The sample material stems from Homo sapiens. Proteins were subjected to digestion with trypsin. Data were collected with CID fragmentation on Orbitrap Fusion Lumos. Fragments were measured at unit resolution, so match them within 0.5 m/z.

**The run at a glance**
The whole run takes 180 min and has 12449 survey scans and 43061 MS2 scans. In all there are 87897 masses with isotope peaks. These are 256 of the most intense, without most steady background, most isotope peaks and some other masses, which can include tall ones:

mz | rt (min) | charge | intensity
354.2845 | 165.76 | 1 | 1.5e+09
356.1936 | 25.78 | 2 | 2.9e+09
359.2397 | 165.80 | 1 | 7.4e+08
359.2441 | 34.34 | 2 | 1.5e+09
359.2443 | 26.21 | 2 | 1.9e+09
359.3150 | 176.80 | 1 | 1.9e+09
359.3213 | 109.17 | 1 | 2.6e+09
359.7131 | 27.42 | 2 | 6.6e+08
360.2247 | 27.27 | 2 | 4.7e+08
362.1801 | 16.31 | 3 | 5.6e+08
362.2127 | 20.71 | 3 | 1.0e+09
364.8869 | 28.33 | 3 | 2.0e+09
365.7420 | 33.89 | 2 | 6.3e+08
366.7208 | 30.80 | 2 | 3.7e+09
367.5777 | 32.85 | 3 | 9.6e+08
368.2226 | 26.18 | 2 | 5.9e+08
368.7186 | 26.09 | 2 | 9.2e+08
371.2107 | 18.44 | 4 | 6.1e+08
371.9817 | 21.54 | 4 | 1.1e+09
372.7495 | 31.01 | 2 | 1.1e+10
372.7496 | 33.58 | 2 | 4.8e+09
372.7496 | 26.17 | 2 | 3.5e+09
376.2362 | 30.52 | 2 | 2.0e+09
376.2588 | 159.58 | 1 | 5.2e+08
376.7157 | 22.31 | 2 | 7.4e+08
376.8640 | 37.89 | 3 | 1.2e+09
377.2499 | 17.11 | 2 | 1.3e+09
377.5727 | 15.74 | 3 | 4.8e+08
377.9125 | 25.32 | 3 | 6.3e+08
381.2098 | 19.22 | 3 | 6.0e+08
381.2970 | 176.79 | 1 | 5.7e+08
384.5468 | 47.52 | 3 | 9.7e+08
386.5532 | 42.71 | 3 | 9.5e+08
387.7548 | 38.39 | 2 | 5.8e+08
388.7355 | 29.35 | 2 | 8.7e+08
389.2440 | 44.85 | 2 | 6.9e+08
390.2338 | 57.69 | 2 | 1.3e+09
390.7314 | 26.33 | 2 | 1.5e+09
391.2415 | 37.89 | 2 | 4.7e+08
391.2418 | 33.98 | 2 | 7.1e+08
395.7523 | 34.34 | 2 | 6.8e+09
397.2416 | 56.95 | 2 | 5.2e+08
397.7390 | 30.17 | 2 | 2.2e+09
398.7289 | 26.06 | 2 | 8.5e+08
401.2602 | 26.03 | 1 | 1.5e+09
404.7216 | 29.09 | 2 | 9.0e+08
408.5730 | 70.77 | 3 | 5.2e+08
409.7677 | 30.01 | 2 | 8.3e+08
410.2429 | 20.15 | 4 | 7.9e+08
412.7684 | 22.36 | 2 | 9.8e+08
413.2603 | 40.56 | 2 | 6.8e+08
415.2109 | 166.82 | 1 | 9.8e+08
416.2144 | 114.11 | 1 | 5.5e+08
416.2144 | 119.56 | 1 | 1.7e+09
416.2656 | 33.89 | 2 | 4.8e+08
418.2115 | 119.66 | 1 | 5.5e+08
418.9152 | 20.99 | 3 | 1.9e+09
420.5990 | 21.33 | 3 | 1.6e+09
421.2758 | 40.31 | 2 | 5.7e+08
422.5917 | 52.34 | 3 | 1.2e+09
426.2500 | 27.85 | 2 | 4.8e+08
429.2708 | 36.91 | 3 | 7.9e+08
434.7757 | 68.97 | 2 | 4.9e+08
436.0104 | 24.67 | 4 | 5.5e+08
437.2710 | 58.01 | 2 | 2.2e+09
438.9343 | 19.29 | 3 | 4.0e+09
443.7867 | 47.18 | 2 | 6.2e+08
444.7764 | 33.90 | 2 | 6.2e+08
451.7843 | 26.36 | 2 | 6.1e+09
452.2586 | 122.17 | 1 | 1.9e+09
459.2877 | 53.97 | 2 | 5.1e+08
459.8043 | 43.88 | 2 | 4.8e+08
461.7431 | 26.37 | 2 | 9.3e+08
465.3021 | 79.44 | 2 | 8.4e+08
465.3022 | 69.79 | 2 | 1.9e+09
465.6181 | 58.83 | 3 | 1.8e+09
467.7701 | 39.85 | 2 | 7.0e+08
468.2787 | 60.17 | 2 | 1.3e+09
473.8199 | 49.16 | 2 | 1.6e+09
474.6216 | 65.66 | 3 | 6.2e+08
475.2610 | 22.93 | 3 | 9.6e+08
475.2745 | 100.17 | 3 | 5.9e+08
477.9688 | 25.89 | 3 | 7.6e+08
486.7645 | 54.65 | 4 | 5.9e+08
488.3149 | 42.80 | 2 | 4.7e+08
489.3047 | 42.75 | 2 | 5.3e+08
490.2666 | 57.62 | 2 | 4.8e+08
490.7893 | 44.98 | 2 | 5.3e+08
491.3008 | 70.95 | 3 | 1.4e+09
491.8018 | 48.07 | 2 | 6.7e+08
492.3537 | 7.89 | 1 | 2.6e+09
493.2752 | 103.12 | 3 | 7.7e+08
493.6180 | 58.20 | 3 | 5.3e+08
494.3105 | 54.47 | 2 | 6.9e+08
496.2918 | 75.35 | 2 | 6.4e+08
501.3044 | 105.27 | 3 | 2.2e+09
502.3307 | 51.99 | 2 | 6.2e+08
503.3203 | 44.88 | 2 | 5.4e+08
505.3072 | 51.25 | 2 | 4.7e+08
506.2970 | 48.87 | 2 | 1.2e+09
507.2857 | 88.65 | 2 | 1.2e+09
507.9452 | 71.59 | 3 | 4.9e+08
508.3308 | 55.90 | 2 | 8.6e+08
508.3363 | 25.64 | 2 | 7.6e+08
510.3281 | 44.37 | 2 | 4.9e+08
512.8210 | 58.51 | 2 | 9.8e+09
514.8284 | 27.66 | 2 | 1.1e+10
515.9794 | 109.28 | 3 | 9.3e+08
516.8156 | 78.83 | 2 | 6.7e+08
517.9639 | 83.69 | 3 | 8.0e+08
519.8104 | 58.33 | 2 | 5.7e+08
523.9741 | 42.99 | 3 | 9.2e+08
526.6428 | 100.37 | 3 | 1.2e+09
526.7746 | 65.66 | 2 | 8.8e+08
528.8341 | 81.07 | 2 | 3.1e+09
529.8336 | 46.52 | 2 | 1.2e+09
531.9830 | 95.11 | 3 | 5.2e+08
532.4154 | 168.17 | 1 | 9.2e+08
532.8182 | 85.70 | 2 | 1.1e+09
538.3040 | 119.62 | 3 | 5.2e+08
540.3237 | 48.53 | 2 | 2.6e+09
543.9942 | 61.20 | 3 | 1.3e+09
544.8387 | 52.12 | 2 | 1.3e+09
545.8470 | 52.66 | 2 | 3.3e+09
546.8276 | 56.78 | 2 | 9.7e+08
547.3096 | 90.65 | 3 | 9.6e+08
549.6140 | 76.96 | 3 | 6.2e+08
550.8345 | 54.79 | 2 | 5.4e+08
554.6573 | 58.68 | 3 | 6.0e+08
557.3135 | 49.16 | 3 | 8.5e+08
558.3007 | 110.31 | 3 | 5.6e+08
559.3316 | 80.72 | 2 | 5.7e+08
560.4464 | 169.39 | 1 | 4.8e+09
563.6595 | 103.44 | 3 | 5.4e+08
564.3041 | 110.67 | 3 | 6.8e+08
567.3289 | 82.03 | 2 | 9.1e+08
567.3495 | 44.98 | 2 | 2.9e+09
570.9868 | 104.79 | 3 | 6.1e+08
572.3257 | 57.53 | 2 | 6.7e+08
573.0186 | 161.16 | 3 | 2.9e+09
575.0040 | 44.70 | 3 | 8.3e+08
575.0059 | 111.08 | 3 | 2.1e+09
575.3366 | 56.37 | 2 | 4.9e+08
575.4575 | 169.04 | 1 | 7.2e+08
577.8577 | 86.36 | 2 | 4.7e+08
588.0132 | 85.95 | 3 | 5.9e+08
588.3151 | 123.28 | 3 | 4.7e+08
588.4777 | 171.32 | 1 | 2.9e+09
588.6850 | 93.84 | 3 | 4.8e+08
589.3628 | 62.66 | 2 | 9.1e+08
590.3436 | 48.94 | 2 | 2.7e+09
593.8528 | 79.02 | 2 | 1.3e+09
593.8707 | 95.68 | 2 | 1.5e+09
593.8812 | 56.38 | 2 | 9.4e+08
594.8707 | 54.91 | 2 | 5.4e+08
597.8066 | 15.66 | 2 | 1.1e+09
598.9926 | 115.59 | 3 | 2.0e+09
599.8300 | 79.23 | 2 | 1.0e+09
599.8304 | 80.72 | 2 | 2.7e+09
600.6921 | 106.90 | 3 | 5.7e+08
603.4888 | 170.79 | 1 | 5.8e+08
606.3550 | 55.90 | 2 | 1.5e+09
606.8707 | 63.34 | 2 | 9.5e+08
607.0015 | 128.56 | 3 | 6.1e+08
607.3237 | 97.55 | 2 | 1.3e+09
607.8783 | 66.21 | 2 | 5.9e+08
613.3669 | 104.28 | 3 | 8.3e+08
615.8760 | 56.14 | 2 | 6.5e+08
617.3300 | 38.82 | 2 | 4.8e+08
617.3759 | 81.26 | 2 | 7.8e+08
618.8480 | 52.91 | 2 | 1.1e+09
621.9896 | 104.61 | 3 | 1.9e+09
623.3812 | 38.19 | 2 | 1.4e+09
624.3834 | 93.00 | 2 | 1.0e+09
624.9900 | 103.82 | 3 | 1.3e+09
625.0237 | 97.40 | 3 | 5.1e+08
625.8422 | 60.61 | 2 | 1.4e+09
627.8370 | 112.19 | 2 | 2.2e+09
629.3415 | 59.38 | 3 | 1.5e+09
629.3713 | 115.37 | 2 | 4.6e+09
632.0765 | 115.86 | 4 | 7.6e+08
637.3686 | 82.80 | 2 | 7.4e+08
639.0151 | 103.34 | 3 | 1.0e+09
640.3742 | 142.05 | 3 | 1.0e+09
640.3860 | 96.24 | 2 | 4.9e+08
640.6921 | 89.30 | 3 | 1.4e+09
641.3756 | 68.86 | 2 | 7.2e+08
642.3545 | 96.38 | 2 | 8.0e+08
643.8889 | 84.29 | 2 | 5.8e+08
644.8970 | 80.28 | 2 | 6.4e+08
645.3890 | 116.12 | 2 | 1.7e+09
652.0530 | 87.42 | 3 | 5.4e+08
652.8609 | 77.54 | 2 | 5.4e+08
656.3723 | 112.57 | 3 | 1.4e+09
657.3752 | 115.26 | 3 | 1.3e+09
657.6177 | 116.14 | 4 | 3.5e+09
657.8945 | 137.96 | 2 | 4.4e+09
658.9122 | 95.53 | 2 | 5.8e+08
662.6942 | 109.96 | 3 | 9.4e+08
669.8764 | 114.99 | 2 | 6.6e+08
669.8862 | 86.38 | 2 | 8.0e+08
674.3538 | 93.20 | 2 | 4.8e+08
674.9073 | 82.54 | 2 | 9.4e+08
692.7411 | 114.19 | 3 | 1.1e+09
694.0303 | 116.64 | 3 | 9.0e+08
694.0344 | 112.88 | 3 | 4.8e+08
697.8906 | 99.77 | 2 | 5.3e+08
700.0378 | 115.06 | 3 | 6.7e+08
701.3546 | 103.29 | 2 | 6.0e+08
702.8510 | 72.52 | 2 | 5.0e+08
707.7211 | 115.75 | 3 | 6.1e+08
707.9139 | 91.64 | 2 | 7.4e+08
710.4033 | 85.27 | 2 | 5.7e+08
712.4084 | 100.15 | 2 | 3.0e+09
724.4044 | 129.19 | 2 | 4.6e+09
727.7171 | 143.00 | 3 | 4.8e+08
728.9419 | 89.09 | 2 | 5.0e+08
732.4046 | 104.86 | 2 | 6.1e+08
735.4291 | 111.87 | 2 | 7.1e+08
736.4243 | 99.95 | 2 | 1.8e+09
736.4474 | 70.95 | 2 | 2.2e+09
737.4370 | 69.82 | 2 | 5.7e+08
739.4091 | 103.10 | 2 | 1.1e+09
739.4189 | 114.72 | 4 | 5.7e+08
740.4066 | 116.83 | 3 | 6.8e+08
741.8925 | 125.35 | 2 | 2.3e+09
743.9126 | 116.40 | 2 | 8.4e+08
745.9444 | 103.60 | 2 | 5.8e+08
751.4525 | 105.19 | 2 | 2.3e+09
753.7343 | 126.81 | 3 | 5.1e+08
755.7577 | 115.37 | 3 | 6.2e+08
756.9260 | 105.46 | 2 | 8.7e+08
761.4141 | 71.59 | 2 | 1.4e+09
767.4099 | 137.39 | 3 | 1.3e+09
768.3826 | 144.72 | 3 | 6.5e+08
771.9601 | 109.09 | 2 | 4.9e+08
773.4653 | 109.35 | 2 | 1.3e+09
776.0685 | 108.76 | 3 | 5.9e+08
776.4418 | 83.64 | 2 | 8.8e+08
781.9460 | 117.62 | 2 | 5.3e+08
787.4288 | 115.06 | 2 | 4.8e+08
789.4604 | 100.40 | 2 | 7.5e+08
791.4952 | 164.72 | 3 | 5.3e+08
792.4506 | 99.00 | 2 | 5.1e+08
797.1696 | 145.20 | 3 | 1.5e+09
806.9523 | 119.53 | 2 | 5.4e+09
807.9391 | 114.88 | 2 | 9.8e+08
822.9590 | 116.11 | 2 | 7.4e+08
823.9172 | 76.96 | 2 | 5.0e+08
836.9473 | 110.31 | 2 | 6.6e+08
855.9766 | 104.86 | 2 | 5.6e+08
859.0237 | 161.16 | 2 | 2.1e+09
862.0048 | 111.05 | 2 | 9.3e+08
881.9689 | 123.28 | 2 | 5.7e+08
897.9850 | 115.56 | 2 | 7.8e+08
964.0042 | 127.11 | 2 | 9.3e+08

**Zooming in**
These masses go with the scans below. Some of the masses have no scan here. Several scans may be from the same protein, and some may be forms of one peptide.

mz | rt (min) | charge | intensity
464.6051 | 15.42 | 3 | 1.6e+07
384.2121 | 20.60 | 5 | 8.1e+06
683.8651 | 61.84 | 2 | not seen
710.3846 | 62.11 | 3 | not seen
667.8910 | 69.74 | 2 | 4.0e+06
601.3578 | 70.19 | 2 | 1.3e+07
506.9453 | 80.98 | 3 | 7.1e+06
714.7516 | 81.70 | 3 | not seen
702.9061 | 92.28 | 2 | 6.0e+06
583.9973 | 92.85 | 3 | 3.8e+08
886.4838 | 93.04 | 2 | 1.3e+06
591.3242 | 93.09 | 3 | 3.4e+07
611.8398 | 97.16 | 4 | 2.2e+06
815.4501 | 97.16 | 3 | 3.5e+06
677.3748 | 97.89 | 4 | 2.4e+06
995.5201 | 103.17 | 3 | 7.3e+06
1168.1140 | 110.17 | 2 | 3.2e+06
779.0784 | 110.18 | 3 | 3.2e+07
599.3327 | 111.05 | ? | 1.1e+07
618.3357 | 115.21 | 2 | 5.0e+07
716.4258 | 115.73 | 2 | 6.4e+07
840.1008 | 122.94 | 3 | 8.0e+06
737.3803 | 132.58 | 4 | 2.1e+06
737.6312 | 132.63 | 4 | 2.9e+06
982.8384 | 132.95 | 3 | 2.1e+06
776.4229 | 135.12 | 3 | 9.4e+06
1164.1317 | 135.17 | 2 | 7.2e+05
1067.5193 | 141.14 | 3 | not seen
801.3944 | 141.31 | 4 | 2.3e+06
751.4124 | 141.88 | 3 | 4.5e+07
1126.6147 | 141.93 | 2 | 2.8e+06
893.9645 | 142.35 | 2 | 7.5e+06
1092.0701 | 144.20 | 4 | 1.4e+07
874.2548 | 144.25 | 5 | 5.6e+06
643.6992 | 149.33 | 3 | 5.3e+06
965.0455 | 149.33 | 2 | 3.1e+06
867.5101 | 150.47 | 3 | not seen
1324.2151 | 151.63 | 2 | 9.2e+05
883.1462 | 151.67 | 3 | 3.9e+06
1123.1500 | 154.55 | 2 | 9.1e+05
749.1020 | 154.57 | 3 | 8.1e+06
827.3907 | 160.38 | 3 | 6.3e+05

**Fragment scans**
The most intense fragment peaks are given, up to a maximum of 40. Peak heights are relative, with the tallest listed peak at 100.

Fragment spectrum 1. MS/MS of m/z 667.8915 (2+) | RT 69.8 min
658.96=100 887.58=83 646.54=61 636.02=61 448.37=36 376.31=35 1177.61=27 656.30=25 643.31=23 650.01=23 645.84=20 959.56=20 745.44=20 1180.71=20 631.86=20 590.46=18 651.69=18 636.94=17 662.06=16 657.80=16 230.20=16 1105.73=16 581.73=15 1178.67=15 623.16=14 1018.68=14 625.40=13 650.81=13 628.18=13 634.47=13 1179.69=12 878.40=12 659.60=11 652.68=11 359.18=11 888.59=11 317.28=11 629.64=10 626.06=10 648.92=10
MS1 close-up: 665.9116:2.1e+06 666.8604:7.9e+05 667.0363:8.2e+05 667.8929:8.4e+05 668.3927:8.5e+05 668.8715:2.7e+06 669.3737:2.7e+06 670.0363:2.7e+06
Candidate sequences:
1. (tmt)-SMPAETIK(tmt)	90%
Annotation: {"376.31": "y1", "590.46": "y3", "887.58": "y6", "1018.68": "y7", "317.28": "b1", "448.37": "b2", "745.44": "b5", "959.56": "b7", "658.96": "precursor-18^2+", "888.59": "y6 13C"}

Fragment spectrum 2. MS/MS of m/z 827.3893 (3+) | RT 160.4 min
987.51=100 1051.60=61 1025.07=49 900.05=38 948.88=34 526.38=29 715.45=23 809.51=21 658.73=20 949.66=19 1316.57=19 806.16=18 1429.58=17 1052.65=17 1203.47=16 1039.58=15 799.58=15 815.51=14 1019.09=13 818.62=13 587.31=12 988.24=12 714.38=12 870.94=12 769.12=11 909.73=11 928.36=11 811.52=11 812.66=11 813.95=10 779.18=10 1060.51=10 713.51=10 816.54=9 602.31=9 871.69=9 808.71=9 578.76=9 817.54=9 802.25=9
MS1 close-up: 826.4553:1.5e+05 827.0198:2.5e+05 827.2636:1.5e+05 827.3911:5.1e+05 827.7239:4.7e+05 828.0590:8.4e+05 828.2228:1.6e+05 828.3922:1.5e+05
Candidate sequences:
1. (tmt)-C(cam)YIQVTGM(ox)TC(cam)ASC(cam)VANIER with an M+2 precursor	55%
2. none of these	45%
Annotation: {"602.31": "y5", "948.88": "y8", "714.38": "y12^2+", "1051.60": "b7", "809.51": "b12^2+", "1052.65": "b7 13C"}

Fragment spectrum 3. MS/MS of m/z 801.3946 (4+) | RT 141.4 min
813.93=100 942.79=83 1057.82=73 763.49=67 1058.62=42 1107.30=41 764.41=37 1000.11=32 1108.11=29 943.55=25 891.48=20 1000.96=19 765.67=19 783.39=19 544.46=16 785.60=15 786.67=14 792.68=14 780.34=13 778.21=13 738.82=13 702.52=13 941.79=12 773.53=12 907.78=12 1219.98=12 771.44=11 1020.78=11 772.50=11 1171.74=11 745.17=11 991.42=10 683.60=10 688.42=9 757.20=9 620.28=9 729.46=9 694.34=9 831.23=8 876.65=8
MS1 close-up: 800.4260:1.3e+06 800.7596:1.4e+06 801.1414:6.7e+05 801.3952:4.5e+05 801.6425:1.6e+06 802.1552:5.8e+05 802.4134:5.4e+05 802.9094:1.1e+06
Candidate sequences:
1. (tmt)-WVTFPQVDGQWEELSGLDEEQHSVR with an M+2 precursor	55%
2. none of these	45%
Annotation: {"1000.11": "y17^2+", "1057.82": "y18^2+", "1107.30": "y19^2+", "1219.98": "y21^2+", "763.49": "b4", "907.78": "y15^2+ or b13-18^2+", "764.41": "b4 13C"}

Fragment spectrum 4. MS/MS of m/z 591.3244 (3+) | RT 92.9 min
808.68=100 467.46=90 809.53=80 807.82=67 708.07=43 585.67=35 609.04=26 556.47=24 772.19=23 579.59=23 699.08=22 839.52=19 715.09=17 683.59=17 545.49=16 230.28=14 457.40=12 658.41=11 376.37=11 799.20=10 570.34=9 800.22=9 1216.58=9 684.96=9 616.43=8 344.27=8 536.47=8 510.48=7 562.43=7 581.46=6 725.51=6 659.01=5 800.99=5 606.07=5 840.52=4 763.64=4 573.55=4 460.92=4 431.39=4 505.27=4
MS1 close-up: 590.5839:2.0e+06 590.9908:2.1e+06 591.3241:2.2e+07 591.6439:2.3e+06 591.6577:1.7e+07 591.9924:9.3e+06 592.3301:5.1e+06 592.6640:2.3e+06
Candidate sequences: unassigned

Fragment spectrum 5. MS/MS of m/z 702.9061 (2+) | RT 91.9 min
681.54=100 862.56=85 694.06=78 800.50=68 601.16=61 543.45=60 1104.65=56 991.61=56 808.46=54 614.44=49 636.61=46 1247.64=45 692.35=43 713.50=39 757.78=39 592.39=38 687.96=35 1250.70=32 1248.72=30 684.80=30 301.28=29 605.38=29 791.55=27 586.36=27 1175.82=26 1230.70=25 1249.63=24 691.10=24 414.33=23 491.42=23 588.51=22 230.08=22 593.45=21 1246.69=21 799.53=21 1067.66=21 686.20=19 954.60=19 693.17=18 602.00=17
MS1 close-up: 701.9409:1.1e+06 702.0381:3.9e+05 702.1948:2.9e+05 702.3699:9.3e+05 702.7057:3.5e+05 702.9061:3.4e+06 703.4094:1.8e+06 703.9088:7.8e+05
Candidate sequences:
1. (tmt)-AIEAVSPGLYR	99%
Annotation: {"605.38": "y5", "692.35": "y6", "791.55": "y7", "862.56": "y8", "991.61": "y9", "1104.65": "y10", "301.28": "b1", "414.33": "b2", "543.45": "b3", "614.44": "b4", "713.50": "b5", "800.50": "b6", "954.60": "b8", "1067.66": "b9", "1230.70": "b10", "491.42": "y4-17", "586.36": "a4", "694.06": "precursor-18^2+", "693.17": "y6 13C"}

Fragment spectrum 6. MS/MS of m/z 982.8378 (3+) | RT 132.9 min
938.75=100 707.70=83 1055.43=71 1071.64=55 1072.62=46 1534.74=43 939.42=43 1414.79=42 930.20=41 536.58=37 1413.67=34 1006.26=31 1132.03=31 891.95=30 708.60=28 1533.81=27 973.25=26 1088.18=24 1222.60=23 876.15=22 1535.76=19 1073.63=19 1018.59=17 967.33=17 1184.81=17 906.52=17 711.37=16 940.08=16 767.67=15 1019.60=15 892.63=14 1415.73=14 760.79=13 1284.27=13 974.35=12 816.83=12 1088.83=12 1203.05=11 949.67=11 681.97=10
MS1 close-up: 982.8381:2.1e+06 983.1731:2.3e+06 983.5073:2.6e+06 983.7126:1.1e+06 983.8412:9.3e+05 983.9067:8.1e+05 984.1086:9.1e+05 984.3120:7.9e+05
Candidate sequences:
1. (tmt)-DLC(cam)SITVSGEEIPNMPPEMQLK(tmt)	90%
Annotation: {"1071.64": "y7", "536.58": "y7^2+", "1413.67": "y10", "707.70": "y10^2+", "1018.59": "b7", "1533.81": "b12", "767.67": "b12^2+", "938.75": "b15^2+", "1184.81": "y8-18", "1072.62": "y7 13C"}

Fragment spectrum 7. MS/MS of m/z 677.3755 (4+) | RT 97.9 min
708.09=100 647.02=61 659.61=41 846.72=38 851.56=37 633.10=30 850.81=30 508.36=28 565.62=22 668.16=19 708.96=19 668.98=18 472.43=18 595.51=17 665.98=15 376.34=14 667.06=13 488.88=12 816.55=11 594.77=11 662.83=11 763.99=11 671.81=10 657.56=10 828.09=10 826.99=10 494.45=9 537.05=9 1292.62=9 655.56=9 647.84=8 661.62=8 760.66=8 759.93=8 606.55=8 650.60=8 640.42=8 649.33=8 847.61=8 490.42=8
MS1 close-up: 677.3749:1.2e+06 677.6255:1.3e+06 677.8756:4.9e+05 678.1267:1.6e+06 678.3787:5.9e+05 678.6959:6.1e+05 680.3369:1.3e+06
Candidate sequences:
1. (tmt)-RGEAGWEGGYPEIVK(tmt)ENK(tmt)	99%
Annotation: {"376.34": "y1", "490.42": "y2", "488.88": "y4^2+", "659.61": "y7^2+", "708.09": "y8^2+", "846.72": "y11^2+", "508.36": "b7^2+", "537.05": "b8^2+", "565.62": "b9^2+", "1292.62": "b10", "647.02": "b10^2+", "759.93": "b12^2+", "816.55": "b13^2+"}

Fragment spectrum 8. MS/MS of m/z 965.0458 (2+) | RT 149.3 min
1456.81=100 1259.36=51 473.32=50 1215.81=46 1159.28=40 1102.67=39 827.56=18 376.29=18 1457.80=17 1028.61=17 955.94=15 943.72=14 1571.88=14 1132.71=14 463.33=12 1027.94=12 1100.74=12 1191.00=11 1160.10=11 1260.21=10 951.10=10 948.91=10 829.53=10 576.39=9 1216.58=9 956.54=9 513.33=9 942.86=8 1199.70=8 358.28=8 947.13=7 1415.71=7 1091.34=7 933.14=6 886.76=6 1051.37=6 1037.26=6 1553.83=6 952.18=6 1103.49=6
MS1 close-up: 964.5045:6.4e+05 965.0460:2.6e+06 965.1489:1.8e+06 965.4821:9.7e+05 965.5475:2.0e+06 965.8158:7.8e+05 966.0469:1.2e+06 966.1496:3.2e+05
Candidate sequences:
1. (tmt)-QN(deam)GTVVGTDIAELLLR	99%
Annotation: {"827.56": "y7", "1100.74": "y10", "1199.70": "y11", "1456.81": "y14", "1571.88": "y15", "358.28": "b1", "473.32": "b2", "829.53": "b6", "1102.67": "b9", "1215.81": "b10", "1415.71": "b12", "1553.83": "y15-18", "513.33": "b3-17", "955.94": "precursor-18^2+", "1103.49": "b9 13C", "1457.80": "y14 13C"}

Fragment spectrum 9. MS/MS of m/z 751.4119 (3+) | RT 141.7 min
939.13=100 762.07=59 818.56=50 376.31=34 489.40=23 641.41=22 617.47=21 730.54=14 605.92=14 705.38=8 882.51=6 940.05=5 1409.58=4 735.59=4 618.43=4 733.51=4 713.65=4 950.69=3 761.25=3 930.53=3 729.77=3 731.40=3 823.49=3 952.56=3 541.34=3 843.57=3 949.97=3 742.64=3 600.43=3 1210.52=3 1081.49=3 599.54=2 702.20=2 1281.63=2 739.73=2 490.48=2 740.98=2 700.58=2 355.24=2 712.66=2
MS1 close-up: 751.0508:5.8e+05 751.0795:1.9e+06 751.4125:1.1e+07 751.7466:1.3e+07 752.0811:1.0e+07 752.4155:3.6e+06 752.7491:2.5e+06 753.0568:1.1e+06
Candidate sequences:
1. (tmt)-VDMTFEEEAQLLQLK(tmt)	99%
Annotation: {"376.31": "y1", "489.40": "y2", "617.47": "y3", "730.54": "y4", "843.57": "y5", "823.49": "b5", "952.56": "b6", "1081.49": "b7", "541.34": "b7^2+", "1210.52": "b8", "605.92": "b8^2+", "1281.63": "b9", "641.41": "b9^2+", "1409.58": "b10", "705.38": "b10^2+", "762.07": "b11^2+", "818.56": "b12^2+", "882.51": "b13^2+", "939.13": "b14^2+", "599.54": "y3-18", "600.43": "y3-17", "490.48": "y2 13C", "618.43": "y3 13C", "731.40": "y4 13C"}

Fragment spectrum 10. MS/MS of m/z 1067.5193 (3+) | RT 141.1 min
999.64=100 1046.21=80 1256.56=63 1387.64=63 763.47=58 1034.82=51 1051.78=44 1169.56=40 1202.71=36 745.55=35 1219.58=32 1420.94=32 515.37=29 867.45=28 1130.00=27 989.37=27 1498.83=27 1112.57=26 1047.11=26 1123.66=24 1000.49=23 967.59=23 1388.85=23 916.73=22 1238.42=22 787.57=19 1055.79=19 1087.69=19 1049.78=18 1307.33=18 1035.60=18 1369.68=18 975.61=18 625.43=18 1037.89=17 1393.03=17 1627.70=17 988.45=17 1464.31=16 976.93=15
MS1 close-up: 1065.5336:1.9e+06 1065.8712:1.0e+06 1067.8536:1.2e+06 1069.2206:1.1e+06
Candidate sequences:
1. (tmt)-WVTFPQVDGQWEELSGLDEEQHSVR	99%
Annotation: {"999.64": "y8", "1112.57": "y9", "1169.56": "y10", "1256.56": "y11", "1369.68": "y12", "1498.83": "y13", "1627.70": "y14", "1219.58": "y21^2+", "1393.03": "y24^2+", "515.37": "b2", "763.47": "b4", "988.45": "b6", "1087.69": "b7", "1202.71": "b8", "1387.64": "b10", "787.57": "b11^2+", "916.73": "b13^2+", "1420.94": "b22^2+", "1464.31": "b23^2+", "867.45": "y7-17", "745.55": "b4-18", "1000.49": "y8 13C"}

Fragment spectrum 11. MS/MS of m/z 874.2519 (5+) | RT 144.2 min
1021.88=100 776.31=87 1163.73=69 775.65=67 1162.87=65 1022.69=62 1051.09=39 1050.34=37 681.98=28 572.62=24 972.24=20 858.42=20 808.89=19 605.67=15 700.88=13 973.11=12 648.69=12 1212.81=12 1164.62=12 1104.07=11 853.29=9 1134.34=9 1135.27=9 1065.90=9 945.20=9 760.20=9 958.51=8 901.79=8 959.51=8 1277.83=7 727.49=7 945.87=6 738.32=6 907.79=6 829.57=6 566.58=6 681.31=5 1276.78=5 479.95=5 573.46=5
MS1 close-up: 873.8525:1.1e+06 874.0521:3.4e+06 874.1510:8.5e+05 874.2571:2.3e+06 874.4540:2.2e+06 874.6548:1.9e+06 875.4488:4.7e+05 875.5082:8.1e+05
Candidate sequences:
1. (tmt)-ELEDLEVDGQK(tmt)VEVPQPLSWYPEELAWHTN(deam)LSR with an M+1 precursor	75%
2. (tmt)-ELEDLEVDGQ(deam)K(tmt)VEVPQPLSWYPEELAWHTNLSR with an M+1 precursor	5%
3. none of these	20%
Annotation (first sequence): {"727.49": "y12^2+", "1050.34": "y17^2+", "700.88": "y17^3+", "1162.87": "y19^2+", "775.65": "y19^3+", "1212.81": "y20^2+", "1065.90": "y25^3+", "1104.07": "y26^3+", "829.57": "b5", "958.51": "b6", "479.95": "b6^2+", "858.42": "b11^2+", "907.79": "b12^2+", "972.24": "b13^2+", "1021.88": "b14^2+", "1134.34": "b16^2+", "808.89": "y13^2+ or y20^3+"}

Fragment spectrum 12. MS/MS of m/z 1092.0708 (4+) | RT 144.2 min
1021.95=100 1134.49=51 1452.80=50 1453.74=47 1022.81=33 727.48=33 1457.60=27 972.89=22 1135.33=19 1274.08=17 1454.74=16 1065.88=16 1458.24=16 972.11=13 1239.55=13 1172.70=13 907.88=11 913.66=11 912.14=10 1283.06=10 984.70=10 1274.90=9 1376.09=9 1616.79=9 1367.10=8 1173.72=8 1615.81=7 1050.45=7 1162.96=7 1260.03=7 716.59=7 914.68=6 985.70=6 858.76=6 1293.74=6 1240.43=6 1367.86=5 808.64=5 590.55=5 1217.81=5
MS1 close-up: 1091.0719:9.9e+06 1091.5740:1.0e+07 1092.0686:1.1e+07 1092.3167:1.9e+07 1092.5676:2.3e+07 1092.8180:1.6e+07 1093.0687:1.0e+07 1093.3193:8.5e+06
Candidate sequences:
1. (tmt)-ELEDLEVDGQK(tmt)VEVPQPLSWYPEELAWHTNLSR	90%
Annotation: {"590.55": "y5", "727.48": "y6", "913.66": "y7", "984.70": "y8", "1452.80": "y12", "1615.81": "y13", "1050.45": "y17^2+", "1162.96": "y19^2+", "716.59": "b4", "1172.70": "b8", "907.88": "b12^2+", "972.11": "b13^2+", "1021.95": "b14^2+", "1134.49": "b16^2+", "1239.55": "b18^2+", "1283.06": "b19^2+", "1376.09": "b20^2+", "1457.60": "b21^2+", "1367.10": "b20-18^2+", "914.68": "y7 13C", "985.70": "y8 13C", "1173.72": "b8 13C", "1453.74": "y12 13C", "1616.79": "y13 13C"}

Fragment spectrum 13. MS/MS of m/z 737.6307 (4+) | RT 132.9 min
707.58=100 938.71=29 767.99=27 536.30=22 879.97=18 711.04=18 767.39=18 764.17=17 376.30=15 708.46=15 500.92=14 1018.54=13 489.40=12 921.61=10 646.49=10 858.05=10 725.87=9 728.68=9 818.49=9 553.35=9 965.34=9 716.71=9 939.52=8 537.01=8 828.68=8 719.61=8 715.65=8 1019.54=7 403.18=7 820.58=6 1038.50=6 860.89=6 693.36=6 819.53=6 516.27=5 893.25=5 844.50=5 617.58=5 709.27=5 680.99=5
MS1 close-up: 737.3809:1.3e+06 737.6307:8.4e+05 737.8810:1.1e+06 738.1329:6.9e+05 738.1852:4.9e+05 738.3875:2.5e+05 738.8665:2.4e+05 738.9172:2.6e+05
Candidate sequences:
1. (tmt)-DLC(cam)SITVSGEEIPNMPPEMQLK(tmt) with an M+1 precursor	98%
Annotation: {"376.30": "y1", "489.40": "y2", "617.58": "y3", "536.30": "y7^2+", "707.58": "y10^2+", "764.17": "y11^2+", "828.68": "y12^2+", "893.25": "y13^2+", "921.61": "y14^2+", "965.34": "y15^2+", "818.49": "b5", "1018.54": "b7", "646.49": "b10^2+", "711.04": "b11^2+", "767.39": "b12^2+", "938.71": "b15^2+", "819.53": "b5 13C", "1019.54": "b7 13C"}

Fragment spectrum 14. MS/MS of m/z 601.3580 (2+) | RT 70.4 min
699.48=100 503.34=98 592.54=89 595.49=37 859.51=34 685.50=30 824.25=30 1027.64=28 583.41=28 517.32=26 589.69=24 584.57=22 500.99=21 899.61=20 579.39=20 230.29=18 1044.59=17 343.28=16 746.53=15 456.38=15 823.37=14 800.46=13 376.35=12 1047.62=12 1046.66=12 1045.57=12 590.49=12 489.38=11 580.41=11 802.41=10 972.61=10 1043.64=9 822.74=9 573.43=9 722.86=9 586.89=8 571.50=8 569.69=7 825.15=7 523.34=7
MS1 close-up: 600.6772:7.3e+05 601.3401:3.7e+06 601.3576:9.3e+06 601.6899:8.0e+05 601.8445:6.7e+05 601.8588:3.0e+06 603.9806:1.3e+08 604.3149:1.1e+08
Candidate sequences:
1. (tmt)-LLQDTVQR	99%
Annotation: {"503.34": "y4", "746.53": "y6", "859.51": "y7", "343.28": "b1", "456.38": "b2", "699.48": "b4", "800.46": "b5", "899.61": "b6", "1027.64": "b7", "592.54": "precursor-18^2+"}

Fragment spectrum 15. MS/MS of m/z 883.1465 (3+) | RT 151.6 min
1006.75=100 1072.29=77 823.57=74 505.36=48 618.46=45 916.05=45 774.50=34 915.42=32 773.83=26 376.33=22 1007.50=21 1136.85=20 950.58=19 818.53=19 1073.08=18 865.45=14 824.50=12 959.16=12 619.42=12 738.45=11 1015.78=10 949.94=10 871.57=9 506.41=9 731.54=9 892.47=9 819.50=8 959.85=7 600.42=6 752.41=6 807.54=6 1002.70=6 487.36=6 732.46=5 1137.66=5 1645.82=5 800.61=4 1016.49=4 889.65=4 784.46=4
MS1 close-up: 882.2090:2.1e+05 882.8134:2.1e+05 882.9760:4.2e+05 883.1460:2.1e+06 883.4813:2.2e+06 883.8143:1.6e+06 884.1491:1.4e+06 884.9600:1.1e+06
Candidate sequences:
1. (tmt)-STC(cam)SLNPIEDEAVIASLLEK(tmt)	90%
Annotation: {"376.33": "y1", "505.36": "y2", "618.46": "y3", "731.54": "y4", "818.53": "y5", "889.65": "y6", "1002.70": "y7", "892.47": "b6", "738.45": "b11^2+", "1645.82": "b13", "823.57": "b13^2+", "915.42": "b15^2+", "959.16": "b16^2+", "1015.78": "b17^2+", "1072.29": "b18^2+", "1136.85": "b19^2+", "487.36": "y2-18", "600.42": "y3-18", "800.61": "y5-18", "871.57": "y6-18", "949.94": "b16-18^2+", "1006.75": "b17-18^2+", "773.83": "b12^2+ or y12^2+", "506.41": "y2 13C", "619.42": "y3 13C", "732.46": "y4 13C", "819.50": "y5 13C"}

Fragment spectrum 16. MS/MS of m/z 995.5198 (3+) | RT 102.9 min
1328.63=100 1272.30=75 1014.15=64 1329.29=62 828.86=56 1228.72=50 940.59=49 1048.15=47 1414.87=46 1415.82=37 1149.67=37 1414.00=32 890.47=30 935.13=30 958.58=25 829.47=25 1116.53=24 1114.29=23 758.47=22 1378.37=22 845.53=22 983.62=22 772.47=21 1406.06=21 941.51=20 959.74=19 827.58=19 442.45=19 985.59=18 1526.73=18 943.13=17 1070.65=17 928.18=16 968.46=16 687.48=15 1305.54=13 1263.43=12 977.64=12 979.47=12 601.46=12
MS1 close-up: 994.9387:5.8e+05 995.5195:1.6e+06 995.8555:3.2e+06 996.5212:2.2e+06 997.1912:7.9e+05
Candidate sequences:
1. (tmt)-VLSSAASLPGSELPSSRPEGSQGGELSR	99%
Annotation: {"890.47": "y9", "1116.53": "y11", "772.47": "y15^2+", "828.86": "y16^2+", "1014.15": "y20^2+", "1070.65": "y21^2+", "1114.29": "y22^2+", "1149.67": "y23^2+", "1228.72": "y25^2+", "1272.30": "y26^2+", "1328.63": "y27^2+", "442.45": "b2", "687.48": "b5", "758.47": "b6", "845.53": "b7", "958.58": "b8", "935.13": "b17^2+", "983.62": "b18^2+", "1048.15": "b19^2+", "1305.54": "b25^2+", "1406.06": "b27^2+", "1526.73": "y15-17", "928.18": "y18-18^2+", "827.58": "b7-18", "940.59": "b8-18", "941.51": "b8-18 13C", "959.74": "b8 13C"}

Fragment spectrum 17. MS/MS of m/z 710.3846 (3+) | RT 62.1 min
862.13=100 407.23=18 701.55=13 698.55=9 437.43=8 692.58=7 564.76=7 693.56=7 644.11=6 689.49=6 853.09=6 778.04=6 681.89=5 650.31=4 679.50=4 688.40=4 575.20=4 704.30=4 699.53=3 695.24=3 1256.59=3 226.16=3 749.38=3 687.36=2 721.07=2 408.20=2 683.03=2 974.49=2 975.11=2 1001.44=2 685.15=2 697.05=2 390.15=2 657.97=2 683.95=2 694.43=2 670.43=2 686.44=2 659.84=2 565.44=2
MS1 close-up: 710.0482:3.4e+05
Candidate sequences:
1. (tmt)-SQAK(tmt)PGTPGGTGGPAPQY	90%
Annotation: {"407.23": "y3", "575.20": "y5", "689.49": "y7", "1001.44": "y11", "1256.59": "y14", "437.43": "b4^2+", "721.07": "b11^2+", "749.38": "b12^2+", "778.04": "b13^2+", "862.13": "b15^2+", "974.49": "b17^2+", "853.09": "b15-18^2+", "408.20": "y3 13C"}

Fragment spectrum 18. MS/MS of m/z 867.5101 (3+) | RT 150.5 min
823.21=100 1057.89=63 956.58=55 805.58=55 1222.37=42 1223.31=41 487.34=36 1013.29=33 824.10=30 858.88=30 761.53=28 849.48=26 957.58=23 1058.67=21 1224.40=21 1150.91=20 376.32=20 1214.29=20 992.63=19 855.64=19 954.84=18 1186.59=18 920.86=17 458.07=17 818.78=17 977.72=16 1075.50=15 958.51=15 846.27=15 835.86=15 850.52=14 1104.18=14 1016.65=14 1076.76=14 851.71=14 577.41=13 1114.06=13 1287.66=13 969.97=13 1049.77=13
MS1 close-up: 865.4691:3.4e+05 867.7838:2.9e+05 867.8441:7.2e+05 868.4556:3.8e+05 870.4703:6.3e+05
Candidate sequences:
1. (tmt)-AFEALLSNIVK(tmt)PVASDIQAR	99%
Annotation: {"487.34": "y4", "956.58": "y9", "920.86": "y15^2+", "1150.91": "y19^2+", "577.41": "b3", "761.53": "b5", "1075.50": "b8", "1287.66": "b10", "823.21": "b11^2+", "1057.89": "b16^2+", "1114.06": "b17^2+", "957.58": "y9 13C"}

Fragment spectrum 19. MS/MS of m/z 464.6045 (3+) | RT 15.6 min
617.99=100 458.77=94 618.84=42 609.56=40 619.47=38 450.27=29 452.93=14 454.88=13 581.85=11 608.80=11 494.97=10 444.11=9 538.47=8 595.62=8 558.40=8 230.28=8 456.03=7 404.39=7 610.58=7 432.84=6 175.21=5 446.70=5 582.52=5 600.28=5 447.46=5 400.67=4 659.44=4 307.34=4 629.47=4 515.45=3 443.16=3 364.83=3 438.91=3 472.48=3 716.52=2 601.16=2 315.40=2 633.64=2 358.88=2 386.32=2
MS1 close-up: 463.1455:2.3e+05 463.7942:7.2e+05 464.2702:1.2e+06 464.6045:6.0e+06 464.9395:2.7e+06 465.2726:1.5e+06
Candidate sequences:
1. (tmt)-SSPGTSNK(tmt)R	99%
Annotation: {"175.21": "y1", "494.97": "y7^2+", "538.47": "y8^2+", "404.39": "b2", "558.40": "b4", "659.44": "b5", "609.56": "b8^2+", "515.45": "y2-17", "629.47": "y3-17", "386.32": "b2-18", "458.77": "precursor-18^3+"}

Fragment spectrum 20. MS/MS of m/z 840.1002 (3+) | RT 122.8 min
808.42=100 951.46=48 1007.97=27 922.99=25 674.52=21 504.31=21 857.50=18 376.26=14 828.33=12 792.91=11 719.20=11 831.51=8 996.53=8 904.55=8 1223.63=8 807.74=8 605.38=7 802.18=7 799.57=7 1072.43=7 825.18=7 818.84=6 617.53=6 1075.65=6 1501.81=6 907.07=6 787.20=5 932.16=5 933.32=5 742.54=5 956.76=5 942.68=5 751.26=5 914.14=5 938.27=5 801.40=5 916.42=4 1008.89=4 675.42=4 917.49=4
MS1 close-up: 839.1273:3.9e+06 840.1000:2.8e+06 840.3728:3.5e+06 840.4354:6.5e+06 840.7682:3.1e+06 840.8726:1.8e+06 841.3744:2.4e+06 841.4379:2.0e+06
Candidate sequences:
1. (tmt)-GSC(cam)GLEYNLDYTELGLQK(tmt)	90%
Annotation: {"376.26": "y1", "504.31": "y2", "617.53": "y3", "674.52": "y4", "996.53": "b7", "1223.63": "b9", "1501.81": "b11", "751.26": "b11^2+", "802.18": "b12^2+", "922.99": "b14^2+", "951.46": "b15^2+", "1007.97": "b16^2+", "742.54": "b11-18^2+", "792.91": "b12-18^2+", "857.50": "b13-18^2+", "914.14": "b14-18^2+", "942.68": "b15-18^2+", "675.42": "y4 13C"}

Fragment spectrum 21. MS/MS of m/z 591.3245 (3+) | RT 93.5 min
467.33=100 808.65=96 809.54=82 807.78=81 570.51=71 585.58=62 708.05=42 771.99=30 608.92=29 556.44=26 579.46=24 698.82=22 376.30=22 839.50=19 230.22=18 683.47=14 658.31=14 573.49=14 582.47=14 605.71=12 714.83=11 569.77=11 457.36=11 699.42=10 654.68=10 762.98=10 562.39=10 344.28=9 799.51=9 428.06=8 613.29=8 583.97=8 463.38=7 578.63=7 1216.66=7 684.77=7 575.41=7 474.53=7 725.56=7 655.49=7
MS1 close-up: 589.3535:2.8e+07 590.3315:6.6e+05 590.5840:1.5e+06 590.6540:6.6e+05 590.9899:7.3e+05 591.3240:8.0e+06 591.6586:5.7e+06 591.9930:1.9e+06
Candidate sequences:
1. (tmt)-NLVPGESVYGEK(tmt), carrying a sodium ion in place of a proton (+21.982 Da) at an undetermined site	90%
Annotation: {"376.30": "y1", "467.33": "y6^2+", "1216.66": "y9", "608.92": "y9^2+", "658.31": "y10^2+", "714.83": "y11^2+", "344.28": "b1", "457.36": "b2", "556.44": "b3", "839.50": "b6", "698.82": "b11^2+", "585.58": "precursor-18^3+"}

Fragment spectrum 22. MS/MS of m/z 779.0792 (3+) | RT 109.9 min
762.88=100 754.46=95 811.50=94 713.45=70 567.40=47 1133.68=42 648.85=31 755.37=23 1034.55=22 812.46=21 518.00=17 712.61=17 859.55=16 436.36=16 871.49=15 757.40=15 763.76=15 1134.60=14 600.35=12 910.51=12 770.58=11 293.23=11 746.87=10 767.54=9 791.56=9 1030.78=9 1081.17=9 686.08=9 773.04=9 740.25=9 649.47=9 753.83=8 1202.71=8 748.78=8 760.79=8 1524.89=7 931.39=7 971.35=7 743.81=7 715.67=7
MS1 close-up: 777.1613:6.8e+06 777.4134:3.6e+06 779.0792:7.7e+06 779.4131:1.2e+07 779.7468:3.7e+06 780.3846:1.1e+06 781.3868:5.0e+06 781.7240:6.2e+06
Candidate sequences:
1. (tmt)-AGNLTNAYVYEVGPGPGGITR	90%
Annotation: {"600.35": "y6", "754.46": "y8", "811.50": "y9", "910.51": "y10", "1202.71": "y12", "293.23": "b4^2+", "871.49": "b7", "436.36": "b7^2+", "1034.55": "b8", "518.00": "b8^2+", "1133.68": "b9", "648.85": "b10^2+", "713.45": "b11^2+", "1524.89": "b12", "762.88": "b12^2+", "791.56": "b13^2+", "1030.78": "b19^2+", "1081.17": "b20^2+", "753.83": "b12-18^2+", "859.55": "b15-18^2+", "567.40": "b4-18 or b9^2+", "773.04": "precursor-18^3+", "755.37": "y8 13C", "812.46": "y9 13C", "1134.60": "b9 13C"}

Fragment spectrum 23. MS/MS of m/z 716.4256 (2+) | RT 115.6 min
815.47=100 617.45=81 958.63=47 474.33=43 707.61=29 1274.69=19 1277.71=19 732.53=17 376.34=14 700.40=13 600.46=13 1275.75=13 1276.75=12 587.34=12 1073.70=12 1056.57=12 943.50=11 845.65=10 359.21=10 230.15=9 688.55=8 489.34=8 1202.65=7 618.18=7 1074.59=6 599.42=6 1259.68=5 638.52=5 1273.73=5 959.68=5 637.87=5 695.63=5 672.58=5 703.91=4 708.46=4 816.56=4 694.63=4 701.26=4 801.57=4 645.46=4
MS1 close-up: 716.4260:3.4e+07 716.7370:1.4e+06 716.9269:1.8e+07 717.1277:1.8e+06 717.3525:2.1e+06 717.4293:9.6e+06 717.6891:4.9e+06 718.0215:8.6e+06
Candidate sequences:
1. (tmt)-EDLLDQLK(tmt)	99%
Annotation: {"376.34": "y1", "489.34": "y2", "617.45": "y3", "732.53": "y4", "845.65": "y5", "958.63": "y6", "1073.70": "y7", "359.21": "b1", "474.33": "b2", "587.34": "b3", "700.40": "b4", "815.47": "b5", "943.50": "b6", "1056.57": "b7", "599.42": "y3-18", "600.46": "y3-17", "707.61": "precursor-18^2+", "701.26": "b4 13C", "816.56": "b5 13C", "959.68": "y6 13C", "1074.59": "y7 13C"}

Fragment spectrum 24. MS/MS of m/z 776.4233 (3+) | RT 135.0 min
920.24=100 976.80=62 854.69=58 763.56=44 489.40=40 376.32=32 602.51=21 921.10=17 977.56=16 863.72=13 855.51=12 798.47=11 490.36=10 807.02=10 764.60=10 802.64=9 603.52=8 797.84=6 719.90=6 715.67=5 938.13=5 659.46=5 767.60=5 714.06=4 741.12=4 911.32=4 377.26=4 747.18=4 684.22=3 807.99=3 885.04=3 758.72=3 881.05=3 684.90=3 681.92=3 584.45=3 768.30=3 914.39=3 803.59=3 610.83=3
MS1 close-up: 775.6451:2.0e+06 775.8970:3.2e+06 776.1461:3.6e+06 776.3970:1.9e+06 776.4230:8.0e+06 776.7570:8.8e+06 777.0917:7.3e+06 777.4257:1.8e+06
Candidate sequences:
1. (tmt)-QDSVITDEMNYSLILK(tmt)	90%
Annotation: {"376.32": "y1", "489.40": "y2", "602.51": "y3", "715.67": "y4", "802.64": "y5", "659.46": "b4", "681.92": "b10^2+", "763.56": "b11^2+", "807.02": "b12^2+", "863.72": "b13^2+", "920.24": "b14^2+", "976.80": "b15^2+", "584.45": "y3-18", "854.69": "b13-18^2+", "377.26": "y1 13C", "490.36": "y2 13C", "603.52": "y3 13C", "803.59": "y5 13C"}

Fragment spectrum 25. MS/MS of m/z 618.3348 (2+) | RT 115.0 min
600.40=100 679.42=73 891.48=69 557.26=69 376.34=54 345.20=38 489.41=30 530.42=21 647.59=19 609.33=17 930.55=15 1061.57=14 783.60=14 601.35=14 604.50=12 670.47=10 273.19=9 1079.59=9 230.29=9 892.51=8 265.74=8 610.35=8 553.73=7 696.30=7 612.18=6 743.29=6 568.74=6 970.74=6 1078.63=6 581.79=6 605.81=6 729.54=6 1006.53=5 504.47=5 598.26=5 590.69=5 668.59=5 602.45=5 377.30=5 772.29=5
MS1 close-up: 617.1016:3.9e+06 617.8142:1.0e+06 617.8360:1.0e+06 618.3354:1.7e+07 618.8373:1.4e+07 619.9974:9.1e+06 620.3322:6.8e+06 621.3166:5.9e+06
Candidate sequences:
1. (tmt)-DPDILFMR	99%
Annotation: {"679.42": "y5", "891.48": "y7", "345.20": "b1", "557.26": "b3", "670.47": "b4", "783.60": "b5", "930.55": "b6", "1061.57": "b7", "609.33": "precursor-18^2+", "892.51": "y7 13C"}

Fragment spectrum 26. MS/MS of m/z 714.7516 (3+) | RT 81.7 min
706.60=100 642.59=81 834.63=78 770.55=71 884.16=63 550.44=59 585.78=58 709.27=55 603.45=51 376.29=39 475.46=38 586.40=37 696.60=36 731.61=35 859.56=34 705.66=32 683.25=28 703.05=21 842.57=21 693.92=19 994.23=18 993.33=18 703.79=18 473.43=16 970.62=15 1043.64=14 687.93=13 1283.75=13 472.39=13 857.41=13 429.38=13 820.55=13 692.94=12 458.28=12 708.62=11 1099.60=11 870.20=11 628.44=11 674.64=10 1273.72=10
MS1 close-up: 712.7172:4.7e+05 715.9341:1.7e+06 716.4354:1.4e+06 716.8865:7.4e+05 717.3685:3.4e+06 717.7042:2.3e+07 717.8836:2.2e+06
Candidate sequences:
1. (tmt)-RQSQQLEALQQQVK(tmt)	99%
Annotation: {"376.29": "y1", "475.46": "y2", "603.45": "y3", "731.61": "y4", "859.56": "y5", "1043.64": "y7", "857.41": "b5", "429.38": "b5^2+", "970.62": "b6", "1099.60": "b7", "550.44": "b7^2+", "585.78": "b8^2+", "1283.75": "b9", "642.59": "b9^2+", "706.60": "b10^2+", "770.55": "b11^2+", "834.63": "b12^2+", "884.16": "b13^2+", "458.28": "y2-17", "842.57": "y5-17", "870.20": "y13-18^2+"}

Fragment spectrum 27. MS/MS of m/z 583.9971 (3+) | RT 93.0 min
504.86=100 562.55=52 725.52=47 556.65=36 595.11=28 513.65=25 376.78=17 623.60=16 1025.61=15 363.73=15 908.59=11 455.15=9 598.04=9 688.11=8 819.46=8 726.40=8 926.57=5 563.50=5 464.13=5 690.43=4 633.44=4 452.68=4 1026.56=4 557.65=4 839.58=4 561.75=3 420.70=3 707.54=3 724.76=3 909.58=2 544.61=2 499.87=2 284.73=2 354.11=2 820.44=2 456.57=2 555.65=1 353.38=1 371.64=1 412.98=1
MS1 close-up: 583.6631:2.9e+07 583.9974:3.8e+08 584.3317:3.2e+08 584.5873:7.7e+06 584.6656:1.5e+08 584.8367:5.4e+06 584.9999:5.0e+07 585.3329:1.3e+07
Against scan 21, the neutral mass is about 21.98 Da lighter. Shared peaks include that scan's b3 and b6. Moved by the same mass, divided by the ion's charge: that scan's b11^2+ to 688.11, y9^2+ to 598.04.
Candidate sequences:
1. (tmt)-NLVPGESVYGEK(tmt)	99%
Annotation: {"562.55": "y3", "725.52": "y4", "598.04": "y9^2+", "556.65": "b3", "839.58": "b6", "926.57": "b7", "464.13": "b7^2+", "1025.61": "b8", "513.65": "b8^2+", "595.11": "b9^2+", "623.60": "b10^2+", "688.11": "b11^2+", "707.54": "y4-18", "908.59": "b7-18", "455.15": "b7-18^2+", "557.65": "b3 13C", "563.50": "y3 13C", "726.40": "y4 13C", "1026.56": "b8 13C"}

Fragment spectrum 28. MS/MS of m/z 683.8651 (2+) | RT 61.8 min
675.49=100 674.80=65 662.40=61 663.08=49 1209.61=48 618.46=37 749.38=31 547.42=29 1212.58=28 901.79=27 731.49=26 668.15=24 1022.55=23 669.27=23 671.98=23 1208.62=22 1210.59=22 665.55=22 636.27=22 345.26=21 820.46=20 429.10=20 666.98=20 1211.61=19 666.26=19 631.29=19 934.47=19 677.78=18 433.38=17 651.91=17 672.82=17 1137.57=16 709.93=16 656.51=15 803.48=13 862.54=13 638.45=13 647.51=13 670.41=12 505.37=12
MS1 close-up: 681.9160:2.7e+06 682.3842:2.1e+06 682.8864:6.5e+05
Candidate sequences:
1. (tmt)-DC(cam)MLANGK(tmt)	99%
Annotation: {"433.38": "y2", "547.42": "y3", "618.46": "y4", "731.49": "y5", "862.54": "y6", "1022.55": "y7", "345.26": "b1", "505.37": "b2", "636.27": "b3", "749.38": "b4", "820.46": "b5", "934.47": "b6", "674.80": "precursor-18^2+"}

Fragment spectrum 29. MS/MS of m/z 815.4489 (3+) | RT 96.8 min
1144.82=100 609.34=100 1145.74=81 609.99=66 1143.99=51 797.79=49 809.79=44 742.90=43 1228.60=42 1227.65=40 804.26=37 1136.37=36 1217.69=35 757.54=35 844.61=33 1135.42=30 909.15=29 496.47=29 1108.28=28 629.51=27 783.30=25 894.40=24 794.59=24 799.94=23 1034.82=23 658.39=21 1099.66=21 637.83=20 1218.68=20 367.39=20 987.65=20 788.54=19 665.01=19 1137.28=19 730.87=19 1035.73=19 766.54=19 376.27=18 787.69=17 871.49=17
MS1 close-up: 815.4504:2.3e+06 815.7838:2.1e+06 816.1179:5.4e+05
Candidate sequences:
1. (tmt)-NQWVNLNEPEEEK(tmt)K(tmt)	99%
Annotation: {"376.27": "y1", "367.39": "y2^2+", "496.47": "y4^2+", "1217.69": "y6", "609.34": "y6^2+", "730.87": "y8^2+", "787.69": "y9^2+", "844.61": "y10^2+", "894.40": "y11^2+", "658.39": "b3", "757.54": "b4", "871.49": "b5", "1227.65": "b8", "665.01": "y7-18^2+", "809.79": "precursor-18^3+", "1218.68": "y6 13C"}

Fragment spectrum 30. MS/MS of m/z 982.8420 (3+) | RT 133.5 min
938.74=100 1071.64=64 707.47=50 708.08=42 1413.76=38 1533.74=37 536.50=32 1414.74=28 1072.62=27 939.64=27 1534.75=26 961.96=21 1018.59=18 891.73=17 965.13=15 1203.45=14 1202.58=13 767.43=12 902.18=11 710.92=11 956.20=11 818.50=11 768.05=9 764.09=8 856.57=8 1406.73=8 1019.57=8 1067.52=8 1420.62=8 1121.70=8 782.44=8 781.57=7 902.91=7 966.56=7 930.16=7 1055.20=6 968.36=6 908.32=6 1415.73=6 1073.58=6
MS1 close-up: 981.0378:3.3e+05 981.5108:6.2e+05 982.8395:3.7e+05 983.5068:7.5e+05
Same precursor as scan 6. Recurring here: that scan's b7, b12, b12^2+, b15^2+, y7, y7^2+, y10 and y10^2+.
Candidate sequences:
1. (tmt)-DLC(cam)SITVSGEEIPNMPPEMQLK(tmt)	90%
Annotation: {"1071.64": "y7", "536.50": "y7^2+", "1202.58": "y8", "1413.76": "y10", "707.47": "y10^2+", "764.09": "y11^2+", "965.13": "y15^2+", "1121.70": "y18^2+", "818.50": "b5", "1018.59": "b7", "1420.62": "b11", "710.92": "b11^2+", "1533.74": "b12", "767.43": "b12^2+", "938.74": "b15^2+", "956.20": "y15-18^2+", "1019.57": "b7 13C", "1072.62": "y7 13C", "1414.74": "y10 13C", "1534.75": "b12 13C"}

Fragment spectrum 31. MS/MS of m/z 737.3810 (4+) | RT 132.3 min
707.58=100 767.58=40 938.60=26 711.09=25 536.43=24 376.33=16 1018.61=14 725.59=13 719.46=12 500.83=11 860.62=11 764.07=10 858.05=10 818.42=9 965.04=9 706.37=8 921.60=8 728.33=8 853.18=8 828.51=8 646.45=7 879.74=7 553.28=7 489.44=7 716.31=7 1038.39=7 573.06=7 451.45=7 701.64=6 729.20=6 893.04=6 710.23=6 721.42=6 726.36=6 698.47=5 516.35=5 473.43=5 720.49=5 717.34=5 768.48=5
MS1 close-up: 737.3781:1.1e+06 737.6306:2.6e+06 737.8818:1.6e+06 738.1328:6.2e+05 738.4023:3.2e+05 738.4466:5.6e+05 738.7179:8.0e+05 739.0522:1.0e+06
Same neutral mass as scan 6, at another charge. The peaks in common include that scan's b7, b12^2+, b15^2+, y7^2+ and y10^2+.
Candidate sequences:
1. (tmt)-DLC(cam)SITVSGEEIPNMPPEMQLK(tmt)	90%
Annotation: {"376.33": "y1", "489.44": "y2", "536.43": "y7^2+", "707.58": "y10^2+", "764.07": "y11^2+", "828.51": "y12^2+", "893.04": "y13^2+", "921.60": "y14^2+", "965.04": "y15^2+", "818.42": "b5", "1018.61": "b7", "711.09": "b11^2+", "767.58": "b12^2+", "938.60": "b15^2+", "860.62": "y5-17"}

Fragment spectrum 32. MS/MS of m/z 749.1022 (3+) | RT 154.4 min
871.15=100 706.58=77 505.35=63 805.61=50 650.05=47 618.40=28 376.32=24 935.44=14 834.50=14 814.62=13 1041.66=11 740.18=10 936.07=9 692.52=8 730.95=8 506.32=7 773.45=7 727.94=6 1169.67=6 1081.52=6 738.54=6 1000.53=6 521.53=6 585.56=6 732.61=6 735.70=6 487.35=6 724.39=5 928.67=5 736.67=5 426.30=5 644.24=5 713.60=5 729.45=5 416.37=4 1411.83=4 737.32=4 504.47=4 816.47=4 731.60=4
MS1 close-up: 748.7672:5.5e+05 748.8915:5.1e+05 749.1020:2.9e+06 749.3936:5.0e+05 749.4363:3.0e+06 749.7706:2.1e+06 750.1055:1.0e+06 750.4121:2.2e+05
Candidate sequences:
1. (tmt)-LLETELLQEISEIEK(tmt)	99%
Annotation: {"376.32": "y1", "505.35": "y2", "618.40": "y3", "834.50": "y5", "928.67": "b6", "1041.66": "b7", "521.53": "b7^2+", "1169.67": "b8", "650.05": "b9^2+", "1411.83": "b10", "706.58": "b10^2+", "814.62": "b12^2+", "871.15": "b13^2+", "935.44": "b14^2+", "487.35": "y2-18", "729.45": "y4-18", "816.47": "y5-18", "805.61": "b12-18^2+", "506.32": "y2 13C"}

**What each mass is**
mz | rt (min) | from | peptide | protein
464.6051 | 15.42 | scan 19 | (tmt)-SSPGTSNK(tmt)R | RASA1
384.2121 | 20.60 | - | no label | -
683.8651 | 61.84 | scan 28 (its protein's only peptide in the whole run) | (tmt)-DC(cam)MLANGK(tmt) | DICER1 (rests on one peptide)
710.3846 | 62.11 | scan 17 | (tmt)-SQAK(tmt)PGTPGGTGGPAPQY | EPHB4
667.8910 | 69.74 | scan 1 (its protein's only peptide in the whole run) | (tmt)-SMPAETIK(tmt) | BICC1 (rests on one peptide)
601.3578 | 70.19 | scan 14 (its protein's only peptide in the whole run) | (tmt)-LLQDTVQR | TEP1 (rests on one peptide)
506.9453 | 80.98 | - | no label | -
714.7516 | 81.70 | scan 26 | (tmt)-RQSQQLEALQQQVK(tmt) | RAI14
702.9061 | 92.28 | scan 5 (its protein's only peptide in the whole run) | (tmt)-AIEAVSPGLYR | ATP7A (rests on one peptide)
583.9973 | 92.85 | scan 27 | (tmt)-NLVPGESVYGEK(tmt) | FBL
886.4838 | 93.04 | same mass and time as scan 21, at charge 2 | (tmt)-NLVPGESVYGEK(tmt), carrying a sodium ion in place of a proton (+21.982 Da) at an undetermined site | FBL
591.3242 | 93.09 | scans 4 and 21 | (tmt)-NLVPGESVYGEK(tmt) with a sodium ion in place of a proton (+21.982 Da); the site is not settled | FBL
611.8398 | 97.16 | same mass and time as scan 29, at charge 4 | (tmt)-NQWVNLNEPEEEK(tmt)K(tmt) | SEC16A
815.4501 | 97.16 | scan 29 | (tmt)-NQWVNLNEPEEEK(tmt)K(tmt) | SEC16A
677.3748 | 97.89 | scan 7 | (tmt)-RGEAGWEGGYPEIVK(tmt)ENK(tmt) | NSUN2
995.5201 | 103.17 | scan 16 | (tmt)-VLSSAASLPGSELPSSRPEGSQGGELSR | SEC16A
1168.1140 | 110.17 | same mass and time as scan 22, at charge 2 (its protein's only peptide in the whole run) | (tmt)-AGNLTNAYVYEVGPGPGGITR | TFB1M (rests on one peptide)
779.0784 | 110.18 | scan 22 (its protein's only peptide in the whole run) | (tmt)-AGNLTNAYVYEVGPGPGGITR | TFB1M (rests on one peptide)
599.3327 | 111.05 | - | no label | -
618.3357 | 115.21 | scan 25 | (tmt)-DPDILFMR | RASA1
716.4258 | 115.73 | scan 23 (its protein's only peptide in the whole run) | (tmt)-EDLLDQLK(tmt) | NKRF (rests on one peptide)
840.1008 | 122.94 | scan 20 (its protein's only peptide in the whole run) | (tmt)-GSC(cam)GLEYNLDYTELGLQK(tmt) | SARAF (rests on one peptide)
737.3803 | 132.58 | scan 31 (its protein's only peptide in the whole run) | (tmt)-DLC(cam)SITVSGEEIPNMPPEMQLK(tmt) | GLMN (rests on one peptide)
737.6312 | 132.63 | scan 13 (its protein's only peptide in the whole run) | (tmt)-DLC(cam)SITVSGEEIPNMPPEMQLK(tmt) with an M+1 precursor | GLMN (rests on one peptide)
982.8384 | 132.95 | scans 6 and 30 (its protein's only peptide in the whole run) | (tmt)-DLC(cam)SITVSGEEIPNMPPEMQLK(tmt) | GLMN (rests on one peptide)
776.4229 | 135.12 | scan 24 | (tmt)-QDSVITDEMNYSLILK(tmt) | GCLC
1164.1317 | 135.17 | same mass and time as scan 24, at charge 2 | (tmt)-QDSVITDEMNYSLILK(tmt) | GCLC
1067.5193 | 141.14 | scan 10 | (tmt)-WVTFPQVDGQWEELSGLDEEQHSVR | EPHB4
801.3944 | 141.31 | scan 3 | (tmt)-WVTFPQVDGQWEELSGLDEEQHSVR with an M+2 precursor (uncertain) | EPHB4, if the peptide is right
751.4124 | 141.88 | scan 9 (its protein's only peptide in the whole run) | (tmt)-VDMTFEEEAQLLQLK(tmt) | FKBP8 (rests on one peptide)
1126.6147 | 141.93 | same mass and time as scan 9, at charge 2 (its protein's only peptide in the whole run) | (tmt)-VDMTFEEEAQLLQLK(tmt) | FKBP8 (rests on one peptide)
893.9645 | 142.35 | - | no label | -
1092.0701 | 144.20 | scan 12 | (tmt)-ELEDLEVDGQK(tmt)VEVPQPLSWYPEELAWHTNLSR | NSUN2
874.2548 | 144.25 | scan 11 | (tmt)-ELEDLEVDGQK(tmt)VEVPQPLSWYPEELAWHTN(deam)LSR with an M+1 precursor (uncertain) | NSUN2, if the peptide is right
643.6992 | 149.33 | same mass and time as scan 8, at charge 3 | (tmt)-QN(deam)GTVVGTDIAELLLR | SEC16A
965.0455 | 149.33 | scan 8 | (tmt)-QN(deam)GTVVGTDIAELLLR | SEC16A
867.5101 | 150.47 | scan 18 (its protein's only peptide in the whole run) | (tmt)-AFEALLSNIVK(tmt)PVASDIQAR | FNDC3A (rests on one peptide)
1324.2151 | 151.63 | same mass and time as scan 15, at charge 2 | (tmt)-STC(cam)SLNPIEDEAVIASLLEK(tmt) | NSUN2
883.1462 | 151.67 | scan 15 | (tmt)-STC(cam)SLNPIEDEAVIASLLEK(tmt) | NSUN2
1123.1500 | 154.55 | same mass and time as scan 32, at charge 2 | (tmt)-LLETELLQEISEIEK(tmt) | DTX3L
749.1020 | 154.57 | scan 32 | (tmt)-LLETELLQEISEIEK(tmt) | DTX3L
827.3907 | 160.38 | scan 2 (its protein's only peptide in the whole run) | (tmt)-C(cam)YIQVTGM(ox)TC(cam)ASC(cam)VANIER with an M+2 precursor (uncertain) | ATP7A, if the peptide is right (rests on one peptide)

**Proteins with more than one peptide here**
- Scans 7, 12 and 15: 3 peptides of RNA cytosine C(5)-methyltransferase NSUN2 (NSUN2, Q08J23). These scans cover residues 29-46, 101-133 and 319-338 of its 767 residues. Scan 11 may belong here too.
- Scans 8, 16 and 29: 3 peptides of Protein transport protein Sec16A (SEC16A, O15027). These scans cover residues 1547-1562, 2138-2151 and 2265-2292 of its 2357 residues.
- Scans 10 and 17: 2 peptides of Ephrin type-B receptor 4 (EPHB4, P54760). These scans cover residues 32-56 and 970-987 of its 987 residues. Scan 3 may belong here too.
- Scans 19 and 25: 2 peptides of Ras GTPase-activating protein 1 (RASA1, P20936). These scans cover residues 581-589 and 667-674 of its 1047 residues.